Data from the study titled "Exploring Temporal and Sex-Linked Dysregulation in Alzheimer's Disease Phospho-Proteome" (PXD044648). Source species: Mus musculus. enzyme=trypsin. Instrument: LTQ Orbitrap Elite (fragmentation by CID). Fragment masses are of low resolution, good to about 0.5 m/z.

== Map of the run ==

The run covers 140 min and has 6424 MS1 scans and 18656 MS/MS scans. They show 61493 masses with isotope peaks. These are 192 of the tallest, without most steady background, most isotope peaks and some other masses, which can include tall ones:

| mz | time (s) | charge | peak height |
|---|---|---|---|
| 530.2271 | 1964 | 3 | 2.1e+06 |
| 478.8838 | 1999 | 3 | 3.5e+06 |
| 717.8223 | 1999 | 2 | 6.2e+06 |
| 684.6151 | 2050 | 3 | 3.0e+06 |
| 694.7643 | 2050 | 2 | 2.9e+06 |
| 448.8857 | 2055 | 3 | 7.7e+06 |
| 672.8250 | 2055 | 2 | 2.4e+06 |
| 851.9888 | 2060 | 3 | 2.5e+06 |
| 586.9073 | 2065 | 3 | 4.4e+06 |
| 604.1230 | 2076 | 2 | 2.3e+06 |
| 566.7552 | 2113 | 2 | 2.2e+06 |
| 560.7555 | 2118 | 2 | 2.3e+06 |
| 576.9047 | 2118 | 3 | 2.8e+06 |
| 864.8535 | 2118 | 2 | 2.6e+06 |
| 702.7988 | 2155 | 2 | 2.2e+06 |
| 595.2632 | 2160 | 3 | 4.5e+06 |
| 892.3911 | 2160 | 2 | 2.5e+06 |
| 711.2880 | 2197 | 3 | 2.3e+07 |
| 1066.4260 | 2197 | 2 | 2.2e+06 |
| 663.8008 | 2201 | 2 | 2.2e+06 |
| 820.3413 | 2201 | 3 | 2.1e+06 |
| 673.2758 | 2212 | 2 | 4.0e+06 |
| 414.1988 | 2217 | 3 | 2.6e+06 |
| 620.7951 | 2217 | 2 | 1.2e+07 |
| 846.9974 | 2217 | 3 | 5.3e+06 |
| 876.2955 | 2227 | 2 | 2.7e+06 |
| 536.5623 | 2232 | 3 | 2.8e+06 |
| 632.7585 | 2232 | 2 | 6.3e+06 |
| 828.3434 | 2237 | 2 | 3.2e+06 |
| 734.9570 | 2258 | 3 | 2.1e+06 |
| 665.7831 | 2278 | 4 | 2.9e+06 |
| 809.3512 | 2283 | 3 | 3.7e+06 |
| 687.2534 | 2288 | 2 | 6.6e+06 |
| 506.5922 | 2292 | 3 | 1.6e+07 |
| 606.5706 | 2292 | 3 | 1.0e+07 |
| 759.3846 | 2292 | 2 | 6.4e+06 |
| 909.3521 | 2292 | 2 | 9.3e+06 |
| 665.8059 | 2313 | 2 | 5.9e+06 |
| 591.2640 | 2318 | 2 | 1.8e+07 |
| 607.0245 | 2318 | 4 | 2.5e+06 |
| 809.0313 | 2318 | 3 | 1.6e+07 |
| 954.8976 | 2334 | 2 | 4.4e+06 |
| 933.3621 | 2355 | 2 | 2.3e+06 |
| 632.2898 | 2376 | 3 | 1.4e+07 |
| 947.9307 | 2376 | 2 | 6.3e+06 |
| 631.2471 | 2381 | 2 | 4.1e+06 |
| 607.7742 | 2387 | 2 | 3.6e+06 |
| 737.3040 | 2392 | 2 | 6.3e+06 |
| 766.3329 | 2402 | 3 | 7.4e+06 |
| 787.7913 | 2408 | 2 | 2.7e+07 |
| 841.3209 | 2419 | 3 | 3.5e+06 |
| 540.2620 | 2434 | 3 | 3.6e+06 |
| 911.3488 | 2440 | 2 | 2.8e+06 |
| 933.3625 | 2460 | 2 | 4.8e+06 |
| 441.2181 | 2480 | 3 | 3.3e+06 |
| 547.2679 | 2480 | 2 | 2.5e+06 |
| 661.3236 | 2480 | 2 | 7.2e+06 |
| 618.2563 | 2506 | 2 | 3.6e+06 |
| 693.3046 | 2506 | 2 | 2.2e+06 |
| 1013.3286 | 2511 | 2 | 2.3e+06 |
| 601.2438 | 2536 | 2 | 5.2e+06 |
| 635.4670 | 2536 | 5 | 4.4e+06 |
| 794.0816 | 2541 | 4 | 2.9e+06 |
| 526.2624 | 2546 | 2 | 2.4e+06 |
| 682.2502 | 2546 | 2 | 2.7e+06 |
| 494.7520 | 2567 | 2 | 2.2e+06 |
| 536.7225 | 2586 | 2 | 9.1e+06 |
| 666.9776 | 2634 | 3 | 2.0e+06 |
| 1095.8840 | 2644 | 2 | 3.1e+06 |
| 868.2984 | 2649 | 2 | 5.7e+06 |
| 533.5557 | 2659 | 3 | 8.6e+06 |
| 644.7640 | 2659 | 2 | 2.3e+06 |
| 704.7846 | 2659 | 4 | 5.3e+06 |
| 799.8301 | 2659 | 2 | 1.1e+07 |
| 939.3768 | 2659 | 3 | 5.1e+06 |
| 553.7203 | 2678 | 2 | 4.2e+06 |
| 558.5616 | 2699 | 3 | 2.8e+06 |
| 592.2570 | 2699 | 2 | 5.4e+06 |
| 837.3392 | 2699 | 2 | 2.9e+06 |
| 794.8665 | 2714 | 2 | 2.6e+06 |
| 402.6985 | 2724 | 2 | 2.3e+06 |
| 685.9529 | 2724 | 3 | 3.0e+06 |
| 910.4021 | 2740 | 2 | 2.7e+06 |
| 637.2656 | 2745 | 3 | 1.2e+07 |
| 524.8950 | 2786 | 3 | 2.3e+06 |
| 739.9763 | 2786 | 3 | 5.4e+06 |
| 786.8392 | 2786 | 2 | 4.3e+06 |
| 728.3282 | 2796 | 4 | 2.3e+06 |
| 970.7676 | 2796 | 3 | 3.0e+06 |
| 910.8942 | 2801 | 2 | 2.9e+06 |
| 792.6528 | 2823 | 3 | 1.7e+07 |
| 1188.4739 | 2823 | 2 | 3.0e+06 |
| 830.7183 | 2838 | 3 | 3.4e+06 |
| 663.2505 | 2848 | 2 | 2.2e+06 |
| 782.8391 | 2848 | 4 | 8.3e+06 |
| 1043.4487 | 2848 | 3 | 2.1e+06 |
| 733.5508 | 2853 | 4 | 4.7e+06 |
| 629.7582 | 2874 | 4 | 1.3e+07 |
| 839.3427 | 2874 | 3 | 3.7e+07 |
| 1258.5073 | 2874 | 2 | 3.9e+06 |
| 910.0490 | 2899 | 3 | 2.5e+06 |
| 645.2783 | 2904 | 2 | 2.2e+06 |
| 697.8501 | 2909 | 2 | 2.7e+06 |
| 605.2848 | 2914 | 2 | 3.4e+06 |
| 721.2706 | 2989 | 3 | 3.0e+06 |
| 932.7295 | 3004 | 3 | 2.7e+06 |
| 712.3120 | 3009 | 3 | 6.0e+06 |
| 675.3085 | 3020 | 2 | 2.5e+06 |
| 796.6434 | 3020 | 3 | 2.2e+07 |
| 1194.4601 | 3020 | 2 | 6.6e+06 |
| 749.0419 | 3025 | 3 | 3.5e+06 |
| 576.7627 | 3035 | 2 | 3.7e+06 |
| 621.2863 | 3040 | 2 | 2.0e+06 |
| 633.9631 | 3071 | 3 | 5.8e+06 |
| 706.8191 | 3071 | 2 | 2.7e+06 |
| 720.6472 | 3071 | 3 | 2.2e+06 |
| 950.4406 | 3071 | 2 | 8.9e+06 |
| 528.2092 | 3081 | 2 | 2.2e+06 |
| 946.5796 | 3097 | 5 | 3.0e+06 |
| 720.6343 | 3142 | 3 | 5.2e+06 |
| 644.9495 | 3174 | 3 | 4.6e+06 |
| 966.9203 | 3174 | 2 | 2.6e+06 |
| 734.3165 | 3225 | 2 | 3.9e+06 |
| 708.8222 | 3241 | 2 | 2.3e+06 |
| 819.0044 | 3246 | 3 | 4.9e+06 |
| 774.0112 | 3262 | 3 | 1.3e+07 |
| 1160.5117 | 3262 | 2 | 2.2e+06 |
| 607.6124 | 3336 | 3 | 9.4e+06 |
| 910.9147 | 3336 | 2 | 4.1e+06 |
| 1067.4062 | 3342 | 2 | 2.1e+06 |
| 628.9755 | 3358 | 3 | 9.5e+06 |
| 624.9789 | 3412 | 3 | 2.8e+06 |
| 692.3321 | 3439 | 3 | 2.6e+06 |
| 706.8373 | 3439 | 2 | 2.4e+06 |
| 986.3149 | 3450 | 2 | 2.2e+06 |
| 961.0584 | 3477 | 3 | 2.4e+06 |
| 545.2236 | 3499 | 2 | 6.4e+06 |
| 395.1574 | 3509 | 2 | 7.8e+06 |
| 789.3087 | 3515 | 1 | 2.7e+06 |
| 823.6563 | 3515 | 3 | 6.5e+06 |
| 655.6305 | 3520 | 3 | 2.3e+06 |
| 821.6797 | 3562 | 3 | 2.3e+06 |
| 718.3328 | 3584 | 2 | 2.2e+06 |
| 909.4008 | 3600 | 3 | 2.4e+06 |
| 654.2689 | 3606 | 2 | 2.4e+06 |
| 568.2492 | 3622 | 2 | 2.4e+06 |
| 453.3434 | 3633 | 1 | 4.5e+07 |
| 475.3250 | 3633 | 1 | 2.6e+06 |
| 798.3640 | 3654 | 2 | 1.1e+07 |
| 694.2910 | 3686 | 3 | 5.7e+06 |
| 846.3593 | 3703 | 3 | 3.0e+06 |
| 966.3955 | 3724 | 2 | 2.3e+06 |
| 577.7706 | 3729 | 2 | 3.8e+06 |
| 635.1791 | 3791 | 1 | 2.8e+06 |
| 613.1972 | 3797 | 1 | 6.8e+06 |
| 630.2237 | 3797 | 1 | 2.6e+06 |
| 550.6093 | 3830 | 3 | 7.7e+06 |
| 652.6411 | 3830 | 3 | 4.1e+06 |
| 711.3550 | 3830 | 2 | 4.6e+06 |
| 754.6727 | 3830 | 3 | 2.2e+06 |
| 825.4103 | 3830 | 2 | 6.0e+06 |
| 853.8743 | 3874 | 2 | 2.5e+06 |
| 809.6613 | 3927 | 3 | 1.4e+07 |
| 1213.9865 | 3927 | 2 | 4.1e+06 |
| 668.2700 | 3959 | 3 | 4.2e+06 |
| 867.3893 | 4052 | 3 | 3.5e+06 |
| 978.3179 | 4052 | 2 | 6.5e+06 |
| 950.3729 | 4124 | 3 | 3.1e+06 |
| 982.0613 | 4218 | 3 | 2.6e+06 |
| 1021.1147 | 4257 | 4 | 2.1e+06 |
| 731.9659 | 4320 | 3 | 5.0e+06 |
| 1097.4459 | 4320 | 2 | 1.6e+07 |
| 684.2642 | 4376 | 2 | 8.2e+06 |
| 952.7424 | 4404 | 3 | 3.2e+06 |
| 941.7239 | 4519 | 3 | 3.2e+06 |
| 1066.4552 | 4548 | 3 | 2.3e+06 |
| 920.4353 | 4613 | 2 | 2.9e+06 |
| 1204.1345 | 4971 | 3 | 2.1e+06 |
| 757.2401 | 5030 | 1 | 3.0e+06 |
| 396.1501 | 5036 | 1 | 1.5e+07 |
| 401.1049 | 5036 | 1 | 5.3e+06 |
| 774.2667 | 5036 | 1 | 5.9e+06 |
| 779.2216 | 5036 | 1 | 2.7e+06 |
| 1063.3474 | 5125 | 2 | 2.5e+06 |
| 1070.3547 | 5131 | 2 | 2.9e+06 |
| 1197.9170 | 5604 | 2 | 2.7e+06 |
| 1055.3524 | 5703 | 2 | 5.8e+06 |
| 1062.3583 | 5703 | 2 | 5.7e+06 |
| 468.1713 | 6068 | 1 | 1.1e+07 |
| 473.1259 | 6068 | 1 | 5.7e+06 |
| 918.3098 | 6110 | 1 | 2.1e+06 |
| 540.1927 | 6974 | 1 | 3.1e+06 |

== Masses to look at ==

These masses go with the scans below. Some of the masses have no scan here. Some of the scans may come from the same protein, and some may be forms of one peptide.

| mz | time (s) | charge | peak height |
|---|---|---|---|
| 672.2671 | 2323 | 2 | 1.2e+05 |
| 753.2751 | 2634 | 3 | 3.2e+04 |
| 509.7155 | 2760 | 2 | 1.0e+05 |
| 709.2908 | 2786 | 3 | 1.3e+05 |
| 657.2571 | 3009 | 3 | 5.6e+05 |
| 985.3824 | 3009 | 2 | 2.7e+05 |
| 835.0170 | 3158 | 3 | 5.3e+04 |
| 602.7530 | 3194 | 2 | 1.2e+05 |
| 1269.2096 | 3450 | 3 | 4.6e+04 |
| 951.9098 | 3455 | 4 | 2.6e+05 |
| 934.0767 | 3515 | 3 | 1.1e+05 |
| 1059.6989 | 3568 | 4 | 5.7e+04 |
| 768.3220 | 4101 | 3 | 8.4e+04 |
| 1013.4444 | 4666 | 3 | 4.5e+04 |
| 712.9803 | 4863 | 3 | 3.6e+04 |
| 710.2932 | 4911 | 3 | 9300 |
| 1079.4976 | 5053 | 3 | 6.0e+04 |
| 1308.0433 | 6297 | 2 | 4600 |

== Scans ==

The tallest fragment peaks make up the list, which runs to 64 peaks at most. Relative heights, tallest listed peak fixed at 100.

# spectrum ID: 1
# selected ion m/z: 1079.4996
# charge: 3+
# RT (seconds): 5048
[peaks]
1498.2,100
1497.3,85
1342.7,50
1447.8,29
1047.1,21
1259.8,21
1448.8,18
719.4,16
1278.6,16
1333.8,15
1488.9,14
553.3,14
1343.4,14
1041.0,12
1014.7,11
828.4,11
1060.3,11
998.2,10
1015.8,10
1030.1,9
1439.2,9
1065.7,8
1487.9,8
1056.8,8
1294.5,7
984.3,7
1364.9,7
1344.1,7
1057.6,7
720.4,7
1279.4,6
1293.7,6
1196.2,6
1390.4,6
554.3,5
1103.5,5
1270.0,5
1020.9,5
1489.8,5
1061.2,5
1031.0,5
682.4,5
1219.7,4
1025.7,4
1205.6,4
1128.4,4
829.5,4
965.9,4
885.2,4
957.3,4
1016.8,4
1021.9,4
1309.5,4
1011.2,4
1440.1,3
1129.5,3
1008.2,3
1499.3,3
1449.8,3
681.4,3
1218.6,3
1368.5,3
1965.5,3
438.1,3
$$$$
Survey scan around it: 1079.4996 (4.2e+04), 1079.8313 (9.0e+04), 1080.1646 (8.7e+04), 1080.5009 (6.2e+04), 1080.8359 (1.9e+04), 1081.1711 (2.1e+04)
Assignments: 553.3 y5; 554.3 y5 M+1; 681.4 y6; 719.4 b7; 720.4 b7 M+1; 828.4 y7; 829.5 y7 M+1; 1047.1 precursor-H3PO4+++; 1103.5 b11; 1128.4 y10; 1129.5 y10 M+1; 1218.6 b12; 1259.8 y22++; 1278.6 b23++; 1293.7 b24-H3PO4++; 1333.8 b24-H2O++; 1342.7 b24++; 1447.8 b26++ or y26-H2O++; 1497.3 b27++
Best hit: VQPPSPLPSSIDSNS[+79.9663]S[+79.9663]PEEATQFQPIVPK
Conf.: very low
Competing matches: VQPPSPLPSSIDS[+79.9663]NSS[+79.9663]PEEATQFQPIVPK (very low); VQPPSPLPSSIDS[+79.9663]NS[+79.9663]SPEEATQFQPIVPK (very low)
The site of the modification is ambiguous.

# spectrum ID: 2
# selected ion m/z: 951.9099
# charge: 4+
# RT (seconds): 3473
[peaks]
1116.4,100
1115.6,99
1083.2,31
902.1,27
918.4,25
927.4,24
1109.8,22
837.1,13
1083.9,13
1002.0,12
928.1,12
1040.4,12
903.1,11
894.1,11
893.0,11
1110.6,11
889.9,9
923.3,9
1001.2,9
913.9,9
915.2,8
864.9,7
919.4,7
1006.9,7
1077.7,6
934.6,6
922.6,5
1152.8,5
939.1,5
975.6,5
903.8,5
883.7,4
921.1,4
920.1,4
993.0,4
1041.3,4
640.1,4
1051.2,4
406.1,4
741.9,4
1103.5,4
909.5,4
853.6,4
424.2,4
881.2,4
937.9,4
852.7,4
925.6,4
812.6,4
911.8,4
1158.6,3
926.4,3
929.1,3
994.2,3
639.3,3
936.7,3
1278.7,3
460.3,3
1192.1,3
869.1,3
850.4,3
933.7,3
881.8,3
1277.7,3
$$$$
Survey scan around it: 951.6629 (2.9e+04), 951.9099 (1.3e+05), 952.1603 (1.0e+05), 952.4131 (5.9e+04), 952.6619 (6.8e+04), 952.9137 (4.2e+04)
Assignments: 460.3 b4; 889.9 y25-H2O+++; 893.0 b16-H2O++; 902.1 b16++; 918.4 y18++; 927.4 precursor-H3PO4++++; 936.7 b17-H3PO4++; 1040.4 y29+++; 1051.2 y20++; 1083.2 y30+++ or y31-H3PO4+++; 1115.6 y31+++; 1277.7 y12
Best hit: ETTQPETC[+57.0215]DGHGC[+57.0215]ETVS[+79.9663]PSNSATPVSLGVQSPEHK via the M+1 peak
Conf.: low
Competing matches: ETTQPETC[+57.0215]DGHGC[+57.0215]ETVSPSNSAT[+79.9663]PVSLGVQSPEHK via the M+1 peak (very low); ETTQPETC[+57.0215]DGHGC[+57.0215]ETVSPS[+79.9663]NSATPVSLGVQSPEHK via the M+1 peak (very low); ETTQPETC[+57.0215]DGHGC[+57.0215]ETVSPSNS[+79.9663]ATPVSLGVQSPEHK via the M+1 peak (very low)
The site of the modification is ambiguous.

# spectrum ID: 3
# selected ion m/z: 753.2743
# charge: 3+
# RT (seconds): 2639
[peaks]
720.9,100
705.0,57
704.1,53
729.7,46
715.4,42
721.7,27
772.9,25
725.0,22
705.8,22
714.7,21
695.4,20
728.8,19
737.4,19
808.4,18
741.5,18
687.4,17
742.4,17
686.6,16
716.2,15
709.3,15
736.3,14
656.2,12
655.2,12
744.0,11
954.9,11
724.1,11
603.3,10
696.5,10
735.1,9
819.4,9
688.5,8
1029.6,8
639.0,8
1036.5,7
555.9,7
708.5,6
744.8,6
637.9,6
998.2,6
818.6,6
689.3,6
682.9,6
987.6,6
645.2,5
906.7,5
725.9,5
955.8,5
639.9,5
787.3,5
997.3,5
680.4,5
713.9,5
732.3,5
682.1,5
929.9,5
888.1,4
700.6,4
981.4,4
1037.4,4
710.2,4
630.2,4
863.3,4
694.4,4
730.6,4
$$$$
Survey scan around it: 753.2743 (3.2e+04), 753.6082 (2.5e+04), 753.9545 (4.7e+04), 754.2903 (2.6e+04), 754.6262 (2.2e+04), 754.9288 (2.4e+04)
Assignments: 555.9 y9++; 704.1 y11++; 720.9 precursor-H3PO4+++; 737.4 b7; 954.9 y16++; 981.4 b9
Best hit: SVYSGQDDES[+79.9663]PESS[+79.9663]PEEQK
Conf.: medium
Competing matches: SVYSGQDDES[+79.9663]PES[+79.9663]SPEEQK (very low)
The site of the modification is ambiguous.

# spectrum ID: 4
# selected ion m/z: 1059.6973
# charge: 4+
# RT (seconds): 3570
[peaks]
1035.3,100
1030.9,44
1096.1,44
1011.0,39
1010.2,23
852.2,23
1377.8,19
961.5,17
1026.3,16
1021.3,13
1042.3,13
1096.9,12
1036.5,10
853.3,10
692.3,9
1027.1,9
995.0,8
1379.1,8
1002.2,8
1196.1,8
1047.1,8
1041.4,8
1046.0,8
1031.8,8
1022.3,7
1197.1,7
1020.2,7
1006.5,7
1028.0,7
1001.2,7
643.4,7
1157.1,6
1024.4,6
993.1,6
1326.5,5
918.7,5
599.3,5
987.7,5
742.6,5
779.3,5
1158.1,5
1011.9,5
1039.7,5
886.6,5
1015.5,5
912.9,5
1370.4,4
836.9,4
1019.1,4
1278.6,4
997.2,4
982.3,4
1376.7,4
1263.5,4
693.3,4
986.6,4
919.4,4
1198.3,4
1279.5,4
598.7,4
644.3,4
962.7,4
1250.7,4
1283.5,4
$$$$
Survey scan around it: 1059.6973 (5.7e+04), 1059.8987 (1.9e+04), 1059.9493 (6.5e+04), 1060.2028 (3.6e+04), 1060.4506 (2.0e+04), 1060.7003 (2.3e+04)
Assignments: 692.3 b12-H3PO4++; 852.2 b8-H3PO4; 853.3 b8-H3PO4 M+1; 961.5 b17++; 1010.2 b18++; 1030.9 y30-H3PO4+++ or y29+++; 1035.3 precursor-H3PO4++++; 1096.1 y31+++; 1376.7 b25++; 1377.8 y27++
Best hit: NTADHDES[+79.9663]PPRT[+79.9663]PTGNAPSSESDIDISSPNVSHDESIAK via the M+1 peak
Conf.: low
Competing matches: NT[+79.9663]ADHDESPPRT[+79.9663]PTGNAPSSESDIDISSPNVSHDESIAK via the M+1 peak (very low); NT[+79.9663]ADHDES[+79.9663]PPRTPTGNAPSSESDIDISSPNVSHDESIAK via the M+1 peak (very low)
The site of the modification is ambiguous.

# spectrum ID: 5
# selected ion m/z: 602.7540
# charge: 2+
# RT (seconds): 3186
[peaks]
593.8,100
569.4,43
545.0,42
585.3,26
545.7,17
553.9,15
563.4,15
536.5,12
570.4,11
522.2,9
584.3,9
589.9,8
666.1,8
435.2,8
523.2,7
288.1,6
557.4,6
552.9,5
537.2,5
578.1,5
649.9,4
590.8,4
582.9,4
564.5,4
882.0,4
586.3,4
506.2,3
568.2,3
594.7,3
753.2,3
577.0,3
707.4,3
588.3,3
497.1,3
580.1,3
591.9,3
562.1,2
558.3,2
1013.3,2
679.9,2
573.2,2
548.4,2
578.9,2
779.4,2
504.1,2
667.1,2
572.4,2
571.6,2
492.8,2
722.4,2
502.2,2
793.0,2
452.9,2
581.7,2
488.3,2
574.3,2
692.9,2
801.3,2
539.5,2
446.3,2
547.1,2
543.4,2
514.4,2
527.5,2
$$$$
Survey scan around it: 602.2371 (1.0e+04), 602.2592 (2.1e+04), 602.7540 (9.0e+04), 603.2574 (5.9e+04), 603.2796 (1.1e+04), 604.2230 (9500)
Assignments: 288.1 y2; 435.2 y3; 522.2 y4; 553.9 precursor-H3PO4++; 585.3 b6-H3PO4; 586.3 b6-H3PO4 M+1; 593.8 precursor-H2O++; 666.1 b6-NH3; 667.1 b6-NH3 M+1; 707.4 y6; 753.2 b7-NH3; 1013.3 b9-NH3
Best hit: QSDS[+79.9663]NASFLR
Conf.: medium
Competing matches: QS[+79.9663]DSNASFLR (very low)
The site of the modification is ambiguous.

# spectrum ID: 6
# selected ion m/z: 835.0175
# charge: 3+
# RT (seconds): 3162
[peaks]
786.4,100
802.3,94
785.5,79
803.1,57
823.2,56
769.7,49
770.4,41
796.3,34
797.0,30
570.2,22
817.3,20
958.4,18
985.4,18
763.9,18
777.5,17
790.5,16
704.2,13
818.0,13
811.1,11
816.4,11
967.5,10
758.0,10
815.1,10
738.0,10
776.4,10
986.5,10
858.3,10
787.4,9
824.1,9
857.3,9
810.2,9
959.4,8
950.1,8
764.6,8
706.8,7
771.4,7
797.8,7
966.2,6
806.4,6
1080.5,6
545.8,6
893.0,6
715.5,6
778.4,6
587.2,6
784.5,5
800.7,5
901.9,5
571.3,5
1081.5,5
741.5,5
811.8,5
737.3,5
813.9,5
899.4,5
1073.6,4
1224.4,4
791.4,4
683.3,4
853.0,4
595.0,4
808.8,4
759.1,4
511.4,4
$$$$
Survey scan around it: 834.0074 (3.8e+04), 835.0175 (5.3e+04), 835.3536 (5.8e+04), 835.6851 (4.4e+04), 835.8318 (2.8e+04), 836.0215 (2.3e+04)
Assignments: 511.4 b10-H3PO4++; 570.2 y5; 571.3 y5 M+1; 595.0 b11-H3PO4++; 683.3 y6; 770.4 y7; 771.4 y7 M+1; 797.0 y22+++; 802.3 precursor-H3PO4+++; 815.1 b15-H2O++ or b15-NH3++; 857.3 y8; 858.3 b16-H2O++; 958.4 b18-H2O++; 967.5 b18++; 1073.6 y10; 1080.5 b21-H3PO4++
Best hit: NT[+79.9663]QGGHSRNSS[+79.9663]GSSESSLPNLAR
Conf.: very low
Competing matches: NTQGGHSRNS[+79.9663]S[+79.9663]GSSESSLPNLAR (very low); NTQGGHSRNS[+79.9663]SGS[+79.9663]SESSLPNLAR (very low); NTQGGHS[+79.9663]RNSS[+79.9663]GSSESSLPNLAR (very low)
The site of the modification is ambiguous.

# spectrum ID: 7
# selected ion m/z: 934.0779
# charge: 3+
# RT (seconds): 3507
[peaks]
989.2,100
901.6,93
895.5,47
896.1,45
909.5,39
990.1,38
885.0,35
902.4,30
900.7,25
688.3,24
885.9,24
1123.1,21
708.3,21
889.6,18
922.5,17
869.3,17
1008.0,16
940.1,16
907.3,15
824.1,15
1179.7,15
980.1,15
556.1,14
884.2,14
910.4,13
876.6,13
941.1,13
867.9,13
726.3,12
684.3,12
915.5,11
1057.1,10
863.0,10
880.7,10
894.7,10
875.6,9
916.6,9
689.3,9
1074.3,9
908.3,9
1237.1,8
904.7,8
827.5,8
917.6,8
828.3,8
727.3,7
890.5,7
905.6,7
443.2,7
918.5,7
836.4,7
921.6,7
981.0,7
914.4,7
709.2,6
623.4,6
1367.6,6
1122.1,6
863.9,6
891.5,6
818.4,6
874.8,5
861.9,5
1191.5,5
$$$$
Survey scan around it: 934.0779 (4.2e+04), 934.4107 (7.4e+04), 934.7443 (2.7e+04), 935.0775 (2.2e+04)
Assignments: 443.2 b4; 556.1 b5; 684.3 y11++; 688.3 y6; 689.3 y6 M+1; 708.3 b13-H2O++; 726.3 b7-H3PO4; 727.3 b7-H3PO4 M+1; 818.4 y14-H2O++; 824.1 b7; 827.5 y14++; 869.3 y7; 901.6 precursor-H3PO4+++; 902.4 b16++; 940.1 y17-H3PO4++ or y16++; 989.2 y17++; 1008.0 b18-H3PO4++; 1057.1 b18++; 1123.1 y19++; 1179.7 y20++; 1237.1 y21++; 1367.6 y11
Best hit: TPEDIS[+79.9663]TPPEGTKPC[+57.0215]LQT[+79.9663]PVTSER
Conf.: low
Competing matches: TPEDIST[+79.9663]PPEGTKPC[+57.0215]LQT[+79.9663]PVTSER (low)
The site of the modification is ambiguous.

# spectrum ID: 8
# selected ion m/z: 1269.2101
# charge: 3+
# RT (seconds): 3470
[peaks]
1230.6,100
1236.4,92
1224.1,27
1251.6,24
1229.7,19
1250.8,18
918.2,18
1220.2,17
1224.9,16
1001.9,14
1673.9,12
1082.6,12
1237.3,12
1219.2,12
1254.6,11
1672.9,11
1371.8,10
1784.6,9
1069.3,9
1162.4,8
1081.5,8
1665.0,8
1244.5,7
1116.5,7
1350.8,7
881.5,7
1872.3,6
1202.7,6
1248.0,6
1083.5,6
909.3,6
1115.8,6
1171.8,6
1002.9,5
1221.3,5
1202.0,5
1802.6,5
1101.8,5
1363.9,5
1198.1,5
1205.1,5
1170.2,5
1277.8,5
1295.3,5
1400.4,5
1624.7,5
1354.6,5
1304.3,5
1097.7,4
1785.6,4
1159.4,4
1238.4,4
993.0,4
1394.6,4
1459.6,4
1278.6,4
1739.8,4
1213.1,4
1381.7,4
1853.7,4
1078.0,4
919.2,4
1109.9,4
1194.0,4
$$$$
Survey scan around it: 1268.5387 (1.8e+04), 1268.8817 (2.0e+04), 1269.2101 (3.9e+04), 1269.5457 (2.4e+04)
Assignments: 881.5 y8; 918.2 y18++; 1001.9 y19++ or y20-H3PO4++; 1081.5 y10; 1101.8 y21++; 1220.2 b34+++ or y34-NH3+++; 1236.4 precursor-H3PO4+++; 1277.8 y12; 1278.6 y12 M+1; 1371.8 y26++; 1672.9 y31++; 1784.6 b16-H2O; 1802.6 b16
Best hit: ETTQPETC[+57.0215]DGHGC[+57.0215]ETVS[+79.9663]PSNSATPVSLGVQSPEHK via the M+2 peak
Conf.: low
Competing matches: ETTQPETC[+57.0215]DGHGC[+57.0215]ETVSPSNSAT[+79.9663]PVSLGVQSPEHK via the M+2 peak (very low); ETTQPETC[+57.0215]DGHGC[+57.0215]ETVSPSNS[+79.9663]ATPVSLGVQSPEHK via the M+2 peak (very low); ETTQPETC[+57.0215]DGHGC[+57.0215]ETVSPS[+79.9663]NSATPVSLGVQSPEHK via the M+2 peak (very low)
The site of the modification is ambiguous.

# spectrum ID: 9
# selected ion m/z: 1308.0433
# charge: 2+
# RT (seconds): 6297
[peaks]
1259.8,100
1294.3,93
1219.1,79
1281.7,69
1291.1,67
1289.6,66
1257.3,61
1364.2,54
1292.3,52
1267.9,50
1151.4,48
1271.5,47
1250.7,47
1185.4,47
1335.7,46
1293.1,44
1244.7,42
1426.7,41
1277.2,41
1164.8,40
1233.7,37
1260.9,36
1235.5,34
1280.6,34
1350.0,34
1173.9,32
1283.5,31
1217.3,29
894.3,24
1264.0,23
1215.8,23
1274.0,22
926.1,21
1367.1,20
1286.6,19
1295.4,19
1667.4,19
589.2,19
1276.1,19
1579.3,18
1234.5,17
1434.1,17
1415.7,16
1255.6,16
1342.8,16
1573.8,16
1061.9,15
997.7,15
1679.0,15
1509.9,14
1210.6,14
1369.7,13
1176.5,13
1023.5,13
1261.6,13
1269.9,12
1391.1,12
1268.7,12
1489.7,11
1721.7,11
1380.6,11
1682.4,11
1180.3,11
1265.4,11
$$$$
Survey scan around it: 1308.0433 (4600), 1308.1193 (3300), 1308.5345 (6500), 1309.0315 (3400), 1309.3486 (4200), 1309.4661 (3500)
Assignments: no assignments
Best hit: unknown

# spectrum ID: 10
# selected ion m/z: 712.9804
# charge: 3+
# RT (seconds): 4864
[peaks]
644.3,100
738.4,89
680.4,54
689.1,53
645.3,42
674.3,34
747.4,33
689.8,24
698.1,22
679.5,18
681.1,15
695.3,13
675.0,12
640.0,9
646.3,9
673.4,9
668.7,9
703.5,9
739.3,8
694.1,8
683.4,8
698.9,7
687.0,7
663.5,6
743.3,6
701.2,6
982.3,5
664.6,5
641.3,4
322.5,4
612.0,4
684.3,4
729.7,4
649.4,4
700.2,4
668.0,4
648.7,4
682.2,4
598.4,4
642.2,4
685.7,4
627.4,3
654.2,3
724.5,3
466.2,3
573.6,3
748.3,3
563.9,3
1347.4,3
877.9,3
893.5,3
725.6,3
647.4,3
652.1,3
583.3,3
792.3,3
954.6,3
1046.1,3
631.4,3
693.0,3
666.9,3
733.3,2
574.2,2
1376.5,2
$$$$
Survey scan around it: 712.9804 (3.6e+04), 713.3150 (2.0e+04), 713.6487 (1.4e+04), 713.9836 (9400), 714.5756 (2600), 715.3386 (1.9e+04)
Assignments: 466.2 b4-H3PO4; 598.4 b11-H3PO4++; 644.3 y5; 645.3 y5 M+1; 648.7 b12-H3PO4++; 652.1 b6-H3PO4; 680.4 precursor-H3PO4+++; 689.1 b12-H2O++ or b12-NH3++; 694.1 y12++; 698.1 b12++ or b13-H3PO4++; 733.3 b6-NH3; 743.3 y6; 747.4 b13++; 1376.5 b12-H2O
Best hit: KS[+79.9663]S[+79.9663]TVSEDVEATVPMLQR
Conf.: very low
Competing matches: KS[+79.9663]STVS[+79.9663]EDVEATVPMLQR (very low); KSS[+79.9663]TVS[+79.9663]EDVEATVPMLQR (very low); KS[+79.9663]ST[+79.9663]VSEDVEATVPMLQR (very low)
The site of the modification is ambiguous.

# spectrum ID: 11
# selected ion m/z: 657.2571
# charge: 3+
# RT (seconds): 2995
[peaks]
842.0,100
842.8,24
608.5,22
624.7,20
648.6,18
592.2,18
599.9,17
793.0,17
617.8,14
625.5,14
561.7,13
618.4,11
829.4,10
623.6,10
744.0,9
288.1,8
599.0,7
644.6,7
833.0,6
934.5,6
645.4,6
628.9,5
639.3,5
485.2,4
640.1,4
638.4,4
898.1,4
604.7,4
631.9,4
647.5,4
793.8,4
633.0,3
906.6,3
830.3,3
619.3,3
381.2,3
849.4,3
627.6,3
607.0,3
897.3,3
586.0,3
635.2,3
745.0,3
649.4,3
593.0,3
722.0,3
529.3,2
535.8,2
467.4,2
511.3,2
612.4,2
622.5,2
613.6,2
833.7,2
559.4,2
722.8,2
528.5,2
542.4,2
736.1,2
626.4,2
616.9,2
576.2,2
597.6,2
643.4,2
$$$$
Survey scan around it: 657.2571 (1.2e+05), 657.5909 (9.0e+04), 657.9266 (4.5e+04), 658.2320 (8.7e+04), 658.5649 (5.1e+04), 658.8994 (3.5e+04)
Assignments: 288.1 y2 or b3; 561.7 y13+++; 623.6 y15+++; 624.7 precursor-H3PO4+++; 842.0 y13++ or b14++; 849.4 b15-H3PO4++
Best hit: TGEPDEEEGTFRS[+79.9663]S[+79.9663]IR
Conf.: low
Competing matches: TGEPDEEEGT[+79.9663]FRSS[+79.9663]IR (very low); TGEPDEEEGT[+79.9663]FRS[+79.9663]SIR (very low)
The site of the modification is ambiguous.

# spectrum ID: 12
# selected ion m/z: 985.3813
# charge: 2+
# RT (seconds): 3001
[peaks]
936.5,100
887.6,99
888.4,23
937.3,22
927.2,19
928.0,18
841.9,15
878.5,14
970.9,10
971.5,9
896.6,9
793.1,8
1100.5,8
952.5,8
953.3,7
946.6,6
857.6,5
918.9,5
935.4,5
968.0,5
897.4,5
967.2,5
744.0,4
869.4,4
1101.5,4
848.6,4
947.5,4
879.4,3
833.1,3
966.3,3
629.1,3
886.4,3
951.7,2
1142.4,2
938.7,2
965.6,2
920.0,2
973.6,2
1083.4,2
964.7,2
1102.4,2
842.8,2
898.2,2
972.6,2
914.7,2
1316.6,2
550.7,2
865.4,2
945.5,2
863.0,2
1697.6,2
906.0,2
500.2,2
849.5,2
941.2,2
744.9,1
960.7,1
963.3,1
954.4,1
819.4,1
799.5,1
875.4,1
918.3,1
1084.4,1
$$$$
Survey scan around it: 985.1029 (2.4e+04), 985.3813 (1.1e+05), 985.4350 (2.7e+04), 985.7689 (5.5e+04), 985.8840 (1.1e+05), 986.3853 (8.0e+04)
Assignments: 629.1 b6; 841.9 y13++ or b14++; 857.6 y14-H3PO4++; 869.4 b8-H2O; 887.6 b8; 936.5 precursor-H3PO4++; 1083.4 y8; 1084.4 y8 M+1; 1697.6 b15-H3PO4
Best hit: TGEPDEEEGTFRS[+79.9663]S[+79.9663]IR
Conf.: very low
Competing matches: TGEPDEEEGT[+79.9663]FRSS[+79.9663]IR (very low); TGEPDEEEGT[+79.9663]FRS[+79.9663]SIR (very low)
The site of the modification is ambiguous.

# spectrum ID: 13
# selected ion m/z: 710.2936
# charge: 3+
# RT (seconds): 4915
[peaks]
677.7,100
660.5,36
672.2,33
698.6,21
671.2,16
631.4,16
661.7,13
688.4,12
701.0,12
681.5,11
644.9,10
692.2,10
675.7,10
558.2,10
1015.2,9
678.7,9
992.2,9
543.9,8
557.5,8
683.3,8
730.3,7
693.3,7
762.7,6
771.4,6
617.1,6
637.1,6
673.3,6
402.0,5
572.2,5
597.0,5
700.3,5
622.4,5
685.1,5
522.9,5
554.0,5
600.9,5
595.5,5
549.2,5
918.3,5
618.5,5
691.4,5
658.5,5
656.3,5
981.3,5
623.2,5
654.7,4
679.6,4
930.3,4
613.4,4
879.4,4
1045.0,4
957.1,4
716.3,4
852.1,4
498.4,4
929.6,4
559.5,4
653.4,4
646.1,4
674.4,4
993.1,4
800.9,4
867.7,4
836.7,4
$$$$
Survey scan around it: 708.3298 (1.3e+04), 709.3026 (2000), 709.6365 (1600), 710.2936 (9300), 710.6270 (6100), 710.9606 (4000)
Assignments: 572.2 y4; 622.4 b11-H3PO4++; 671.2 b11++; 677.7 precursor-H3PO4+++; 701.0 y5; 730.3 b13-H3PO4++; 992.2 b16++
Best hit: RSLAES[+79.9663]GLNWFSES[+79.9663]EEK
Conf.: low
Competing matches: RS[+79.9663]LAESGLNWFSES[+79.9663]EEK (very low); RSLAESGLNWFS[+79.9663]ES[+79.9663]EEK (very low)
The site of the modification is ambiguous.

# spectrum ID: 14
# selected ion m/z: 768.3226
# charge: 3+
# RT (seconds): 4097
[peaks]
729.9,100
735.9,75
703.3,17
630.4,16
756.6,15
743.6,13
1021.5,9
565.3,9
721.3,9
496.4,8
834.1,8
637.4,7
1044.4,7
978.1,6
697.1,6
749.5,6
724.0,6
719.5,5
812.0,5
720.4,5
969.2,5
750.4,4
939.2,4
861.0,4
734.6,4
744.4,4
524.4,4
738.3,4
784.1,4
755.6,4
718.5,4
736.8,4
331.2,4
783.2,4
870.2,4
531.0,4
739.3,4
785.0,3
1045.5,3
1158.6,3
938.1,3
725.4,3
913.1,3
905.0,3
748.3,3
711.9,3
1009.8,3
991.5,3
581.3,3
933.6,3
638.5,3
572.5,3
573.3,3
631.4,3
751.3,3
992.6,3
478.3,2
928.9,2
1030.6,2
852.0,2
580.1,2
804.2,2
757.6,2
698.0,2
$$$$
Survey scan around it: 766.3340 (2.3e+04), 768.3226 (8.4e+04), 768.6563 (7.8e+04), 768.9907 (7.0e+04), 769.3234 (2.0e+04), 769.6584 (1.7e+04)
Assignments: 331.2 y3; 478.3 y4; 496.4 y9++; 524.4 b10-H3PO4++; 565.3 y5; 630.4 y11++; 637.4 b6; 638.5 b6 M+1; 721.3 b13-H3PO4++; 735.9 precursor-H3PO4+++; 743.6 y13++; 938.1 b17-H3PO4++; 991.5 y9; 1021.5 b18-H2O++; 1044.4 b9; 1045.5 b9 M+1; 1158.6 y10
Best hit: HEGLAET[+79.9663]PETS[+79.9663]PESLSFSPK
Conf.: fairly high
Competing matches: -

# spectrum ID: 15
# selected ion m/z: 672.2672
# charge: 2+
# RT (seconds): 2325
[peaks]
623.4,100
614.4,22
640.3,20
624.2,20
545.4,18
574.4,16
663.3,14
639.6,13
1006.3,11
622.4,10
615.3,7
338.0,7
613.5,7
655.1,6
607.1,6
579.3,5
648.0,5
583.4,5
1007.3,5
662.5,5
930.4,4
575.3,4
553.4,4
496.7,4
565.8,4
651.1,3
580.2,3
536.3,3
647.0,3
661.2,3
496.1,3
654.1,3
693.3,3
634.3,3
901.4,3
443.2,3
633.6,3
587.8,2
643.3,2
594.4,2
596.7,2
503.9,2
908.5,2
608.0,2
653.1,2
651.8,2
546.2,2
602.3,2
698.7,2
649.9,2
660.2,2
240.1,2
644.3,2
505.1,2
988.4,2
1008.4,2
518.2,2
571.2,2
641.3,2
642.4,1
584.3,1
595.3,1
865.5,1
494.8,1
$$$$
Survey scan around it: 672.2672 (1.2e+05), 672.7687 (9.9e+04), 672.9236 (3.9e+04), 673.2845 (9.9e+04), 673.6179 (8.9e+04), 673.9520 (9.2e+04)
Assignments: 240.1 b3-H3PO4; 338.0 b3; 443.2 y3; 503.9 y8++; 536.3 b5; 545.4 y9-H3PO4++; 553.4 b6-H3PO4; 594.4 y9++; 595.3 y5-H3PO4; 623.4 precursor-H3PO4++; 651.1 b6; 663.3 precursor-H2O++; 693.3 y5; 901.4 b8; 908.5 y8-H3PO4; 1006.3 y8; 1007.3 y8 M+1
Best hit: VGT[+79.9663]PTDIHS[+79.9663]EK
Conf.: high
Competing matches: -

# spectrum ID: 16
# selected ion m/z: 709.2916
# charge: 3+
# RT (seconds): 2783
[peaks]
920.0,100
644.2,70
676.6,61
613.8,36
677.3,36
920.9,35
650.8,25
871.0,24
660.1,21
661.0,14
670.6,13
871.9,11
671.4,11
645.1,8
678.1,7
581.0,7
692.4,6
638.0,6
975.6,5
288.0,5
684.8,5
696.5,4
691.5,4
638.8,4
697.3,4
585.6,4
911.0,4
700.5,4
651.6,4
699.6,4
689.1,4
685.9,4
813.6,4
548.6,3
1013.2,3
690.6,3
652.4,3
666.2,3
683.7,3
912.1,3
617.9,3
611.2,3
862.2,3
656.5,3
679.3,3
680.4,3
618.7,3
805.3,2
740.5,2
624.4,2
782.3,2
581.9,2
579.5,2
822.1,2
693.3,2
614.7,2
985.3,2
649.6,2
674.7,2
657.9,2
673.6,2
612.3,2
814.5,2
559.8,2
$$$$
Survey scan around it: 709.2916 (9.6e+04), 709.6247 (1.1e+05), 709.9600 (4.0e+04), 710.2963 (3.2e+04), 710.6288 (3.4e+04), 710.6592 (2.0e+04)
Assignments: 288.0 b3; 613.8 y14+++; 650.8 y15-H2O+++; 676.6 precursor-H3PO4+++; 684.8 y10++; 700.5 y11-H3PO4++; 871.0 y14-H3PO4++; 920.0 y14++
Best hit: TGEPDEEEGTFRS[+79.9663]S[+79.9663]IRR
Conf.: medium
Competing matches: TGEPDEEEGT[+79.9663]FRS[+79.9663]SIRR (very low); TGEPDEEEGT[+79.9663]FRSS[+79.9663]IRR (very low)
The site of the modification is ambiguous.

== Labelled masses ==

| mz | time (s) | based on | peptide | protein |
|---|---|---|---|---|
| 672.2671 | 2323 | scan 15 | VGT[+79.9663]PTDIHS[+79.9663]EK | Ank2 |
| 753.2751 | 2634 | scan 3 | SVYSGQDDES[+79.9663]PESS[+79.9663]PEEQK (site uncertain) | Ank2 |
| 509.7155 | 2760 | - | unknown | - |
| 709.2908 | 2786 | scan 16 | TGEPDEEEGTFRS[+79.9663]S[+79.9663]IRR (site uncertain) | Fxyd1 |
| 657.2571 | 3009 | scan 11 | TGEPDEEEGTFRS[+79.9663]S[+79.9663]IR (site uncertain) | Fxyd1 |
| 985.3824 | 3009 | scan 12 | TGEPDEEEGTFRS[+79.9663]S[+79.9663]IR (site uncertain) | Fxyd1 |
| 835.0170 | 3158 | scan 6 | NT[+79.9663]QGGHSRNSS[+79.9663]GSSESSLPNLAR (only a guess) | Aak1, if the peptide is right |
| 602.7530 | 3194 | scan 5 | QSDS[+79.9663]NASFLR (site uncertain) | a variant or close relative of Ank2 |
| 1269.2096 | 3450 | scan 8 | ETTQPETC[+57.0215]DGHGC[+57.0215]ETVS[+79.9663]PSNSATPVSLGVQSPEHK via the M+2 peak (uncertain) | Ank2, if the peptide is right |
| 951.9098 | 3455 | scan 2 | ETTQPETC[+57.0215]DGHGC[+57.0215]ETVS[+79.9663]PSNSATPVSLGVQSPEHK via the M+1 peak (uncertain) | Ank2, if the peptide is right |
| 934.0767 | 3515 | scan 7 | TPEDIS[+79.9663]TPPEGTKPC[+57.0215]LQT[+79.9663]PVTSER (site uncertain) | Ank2 |
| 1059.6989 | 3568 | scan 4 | NTADHDES[+79.9663]PPRT[+79.9663]PTGNAPSSESDIDISSPNVSHDESIAK via the M+1 peak (only a guess) | Kat7, if the peptide is right |
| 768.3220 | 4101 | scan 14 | HEGLAET[+79.9663]PETS[+79.9663]PESLSFSPK | Ank2 |
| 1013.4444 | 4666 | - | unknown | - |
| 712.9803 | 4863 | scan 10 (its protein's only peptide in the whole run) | KS[+79.9663]S[+79.9663]TVSEDVEATVPMLQR (only a guess) | Lrrc8a, if the peptide is right (rests on one peptide) |
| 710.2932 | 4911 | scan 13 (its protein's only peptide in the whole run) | RSLAES[+79.9663]GLNWFSES[+79.9663]EEK (site uncertain) | Nav1 (rests on one peptide) |
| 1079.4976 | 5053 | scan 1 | VQPPSPLPSSIDSNS[+79.9663]S[+79.9663]PEEATQFQPIVPK (only a guess) | Ank2, if the peptide is right |
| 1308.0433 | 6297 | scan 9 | unknown | - |

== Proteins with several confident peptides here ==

- Scans 3, 5, 7, 14 and 15: 5 peptides of Ankyrin-2 (Ank2, Q8C8R3) or of its close relatives. Scans 1, 2 and 8 may belong here too.
- Scans 11, 12 and 16: 2 peptides of Phospholemman (Fxyd1, Q9Z239). These scans cover residues 70-86 of its 92 residues.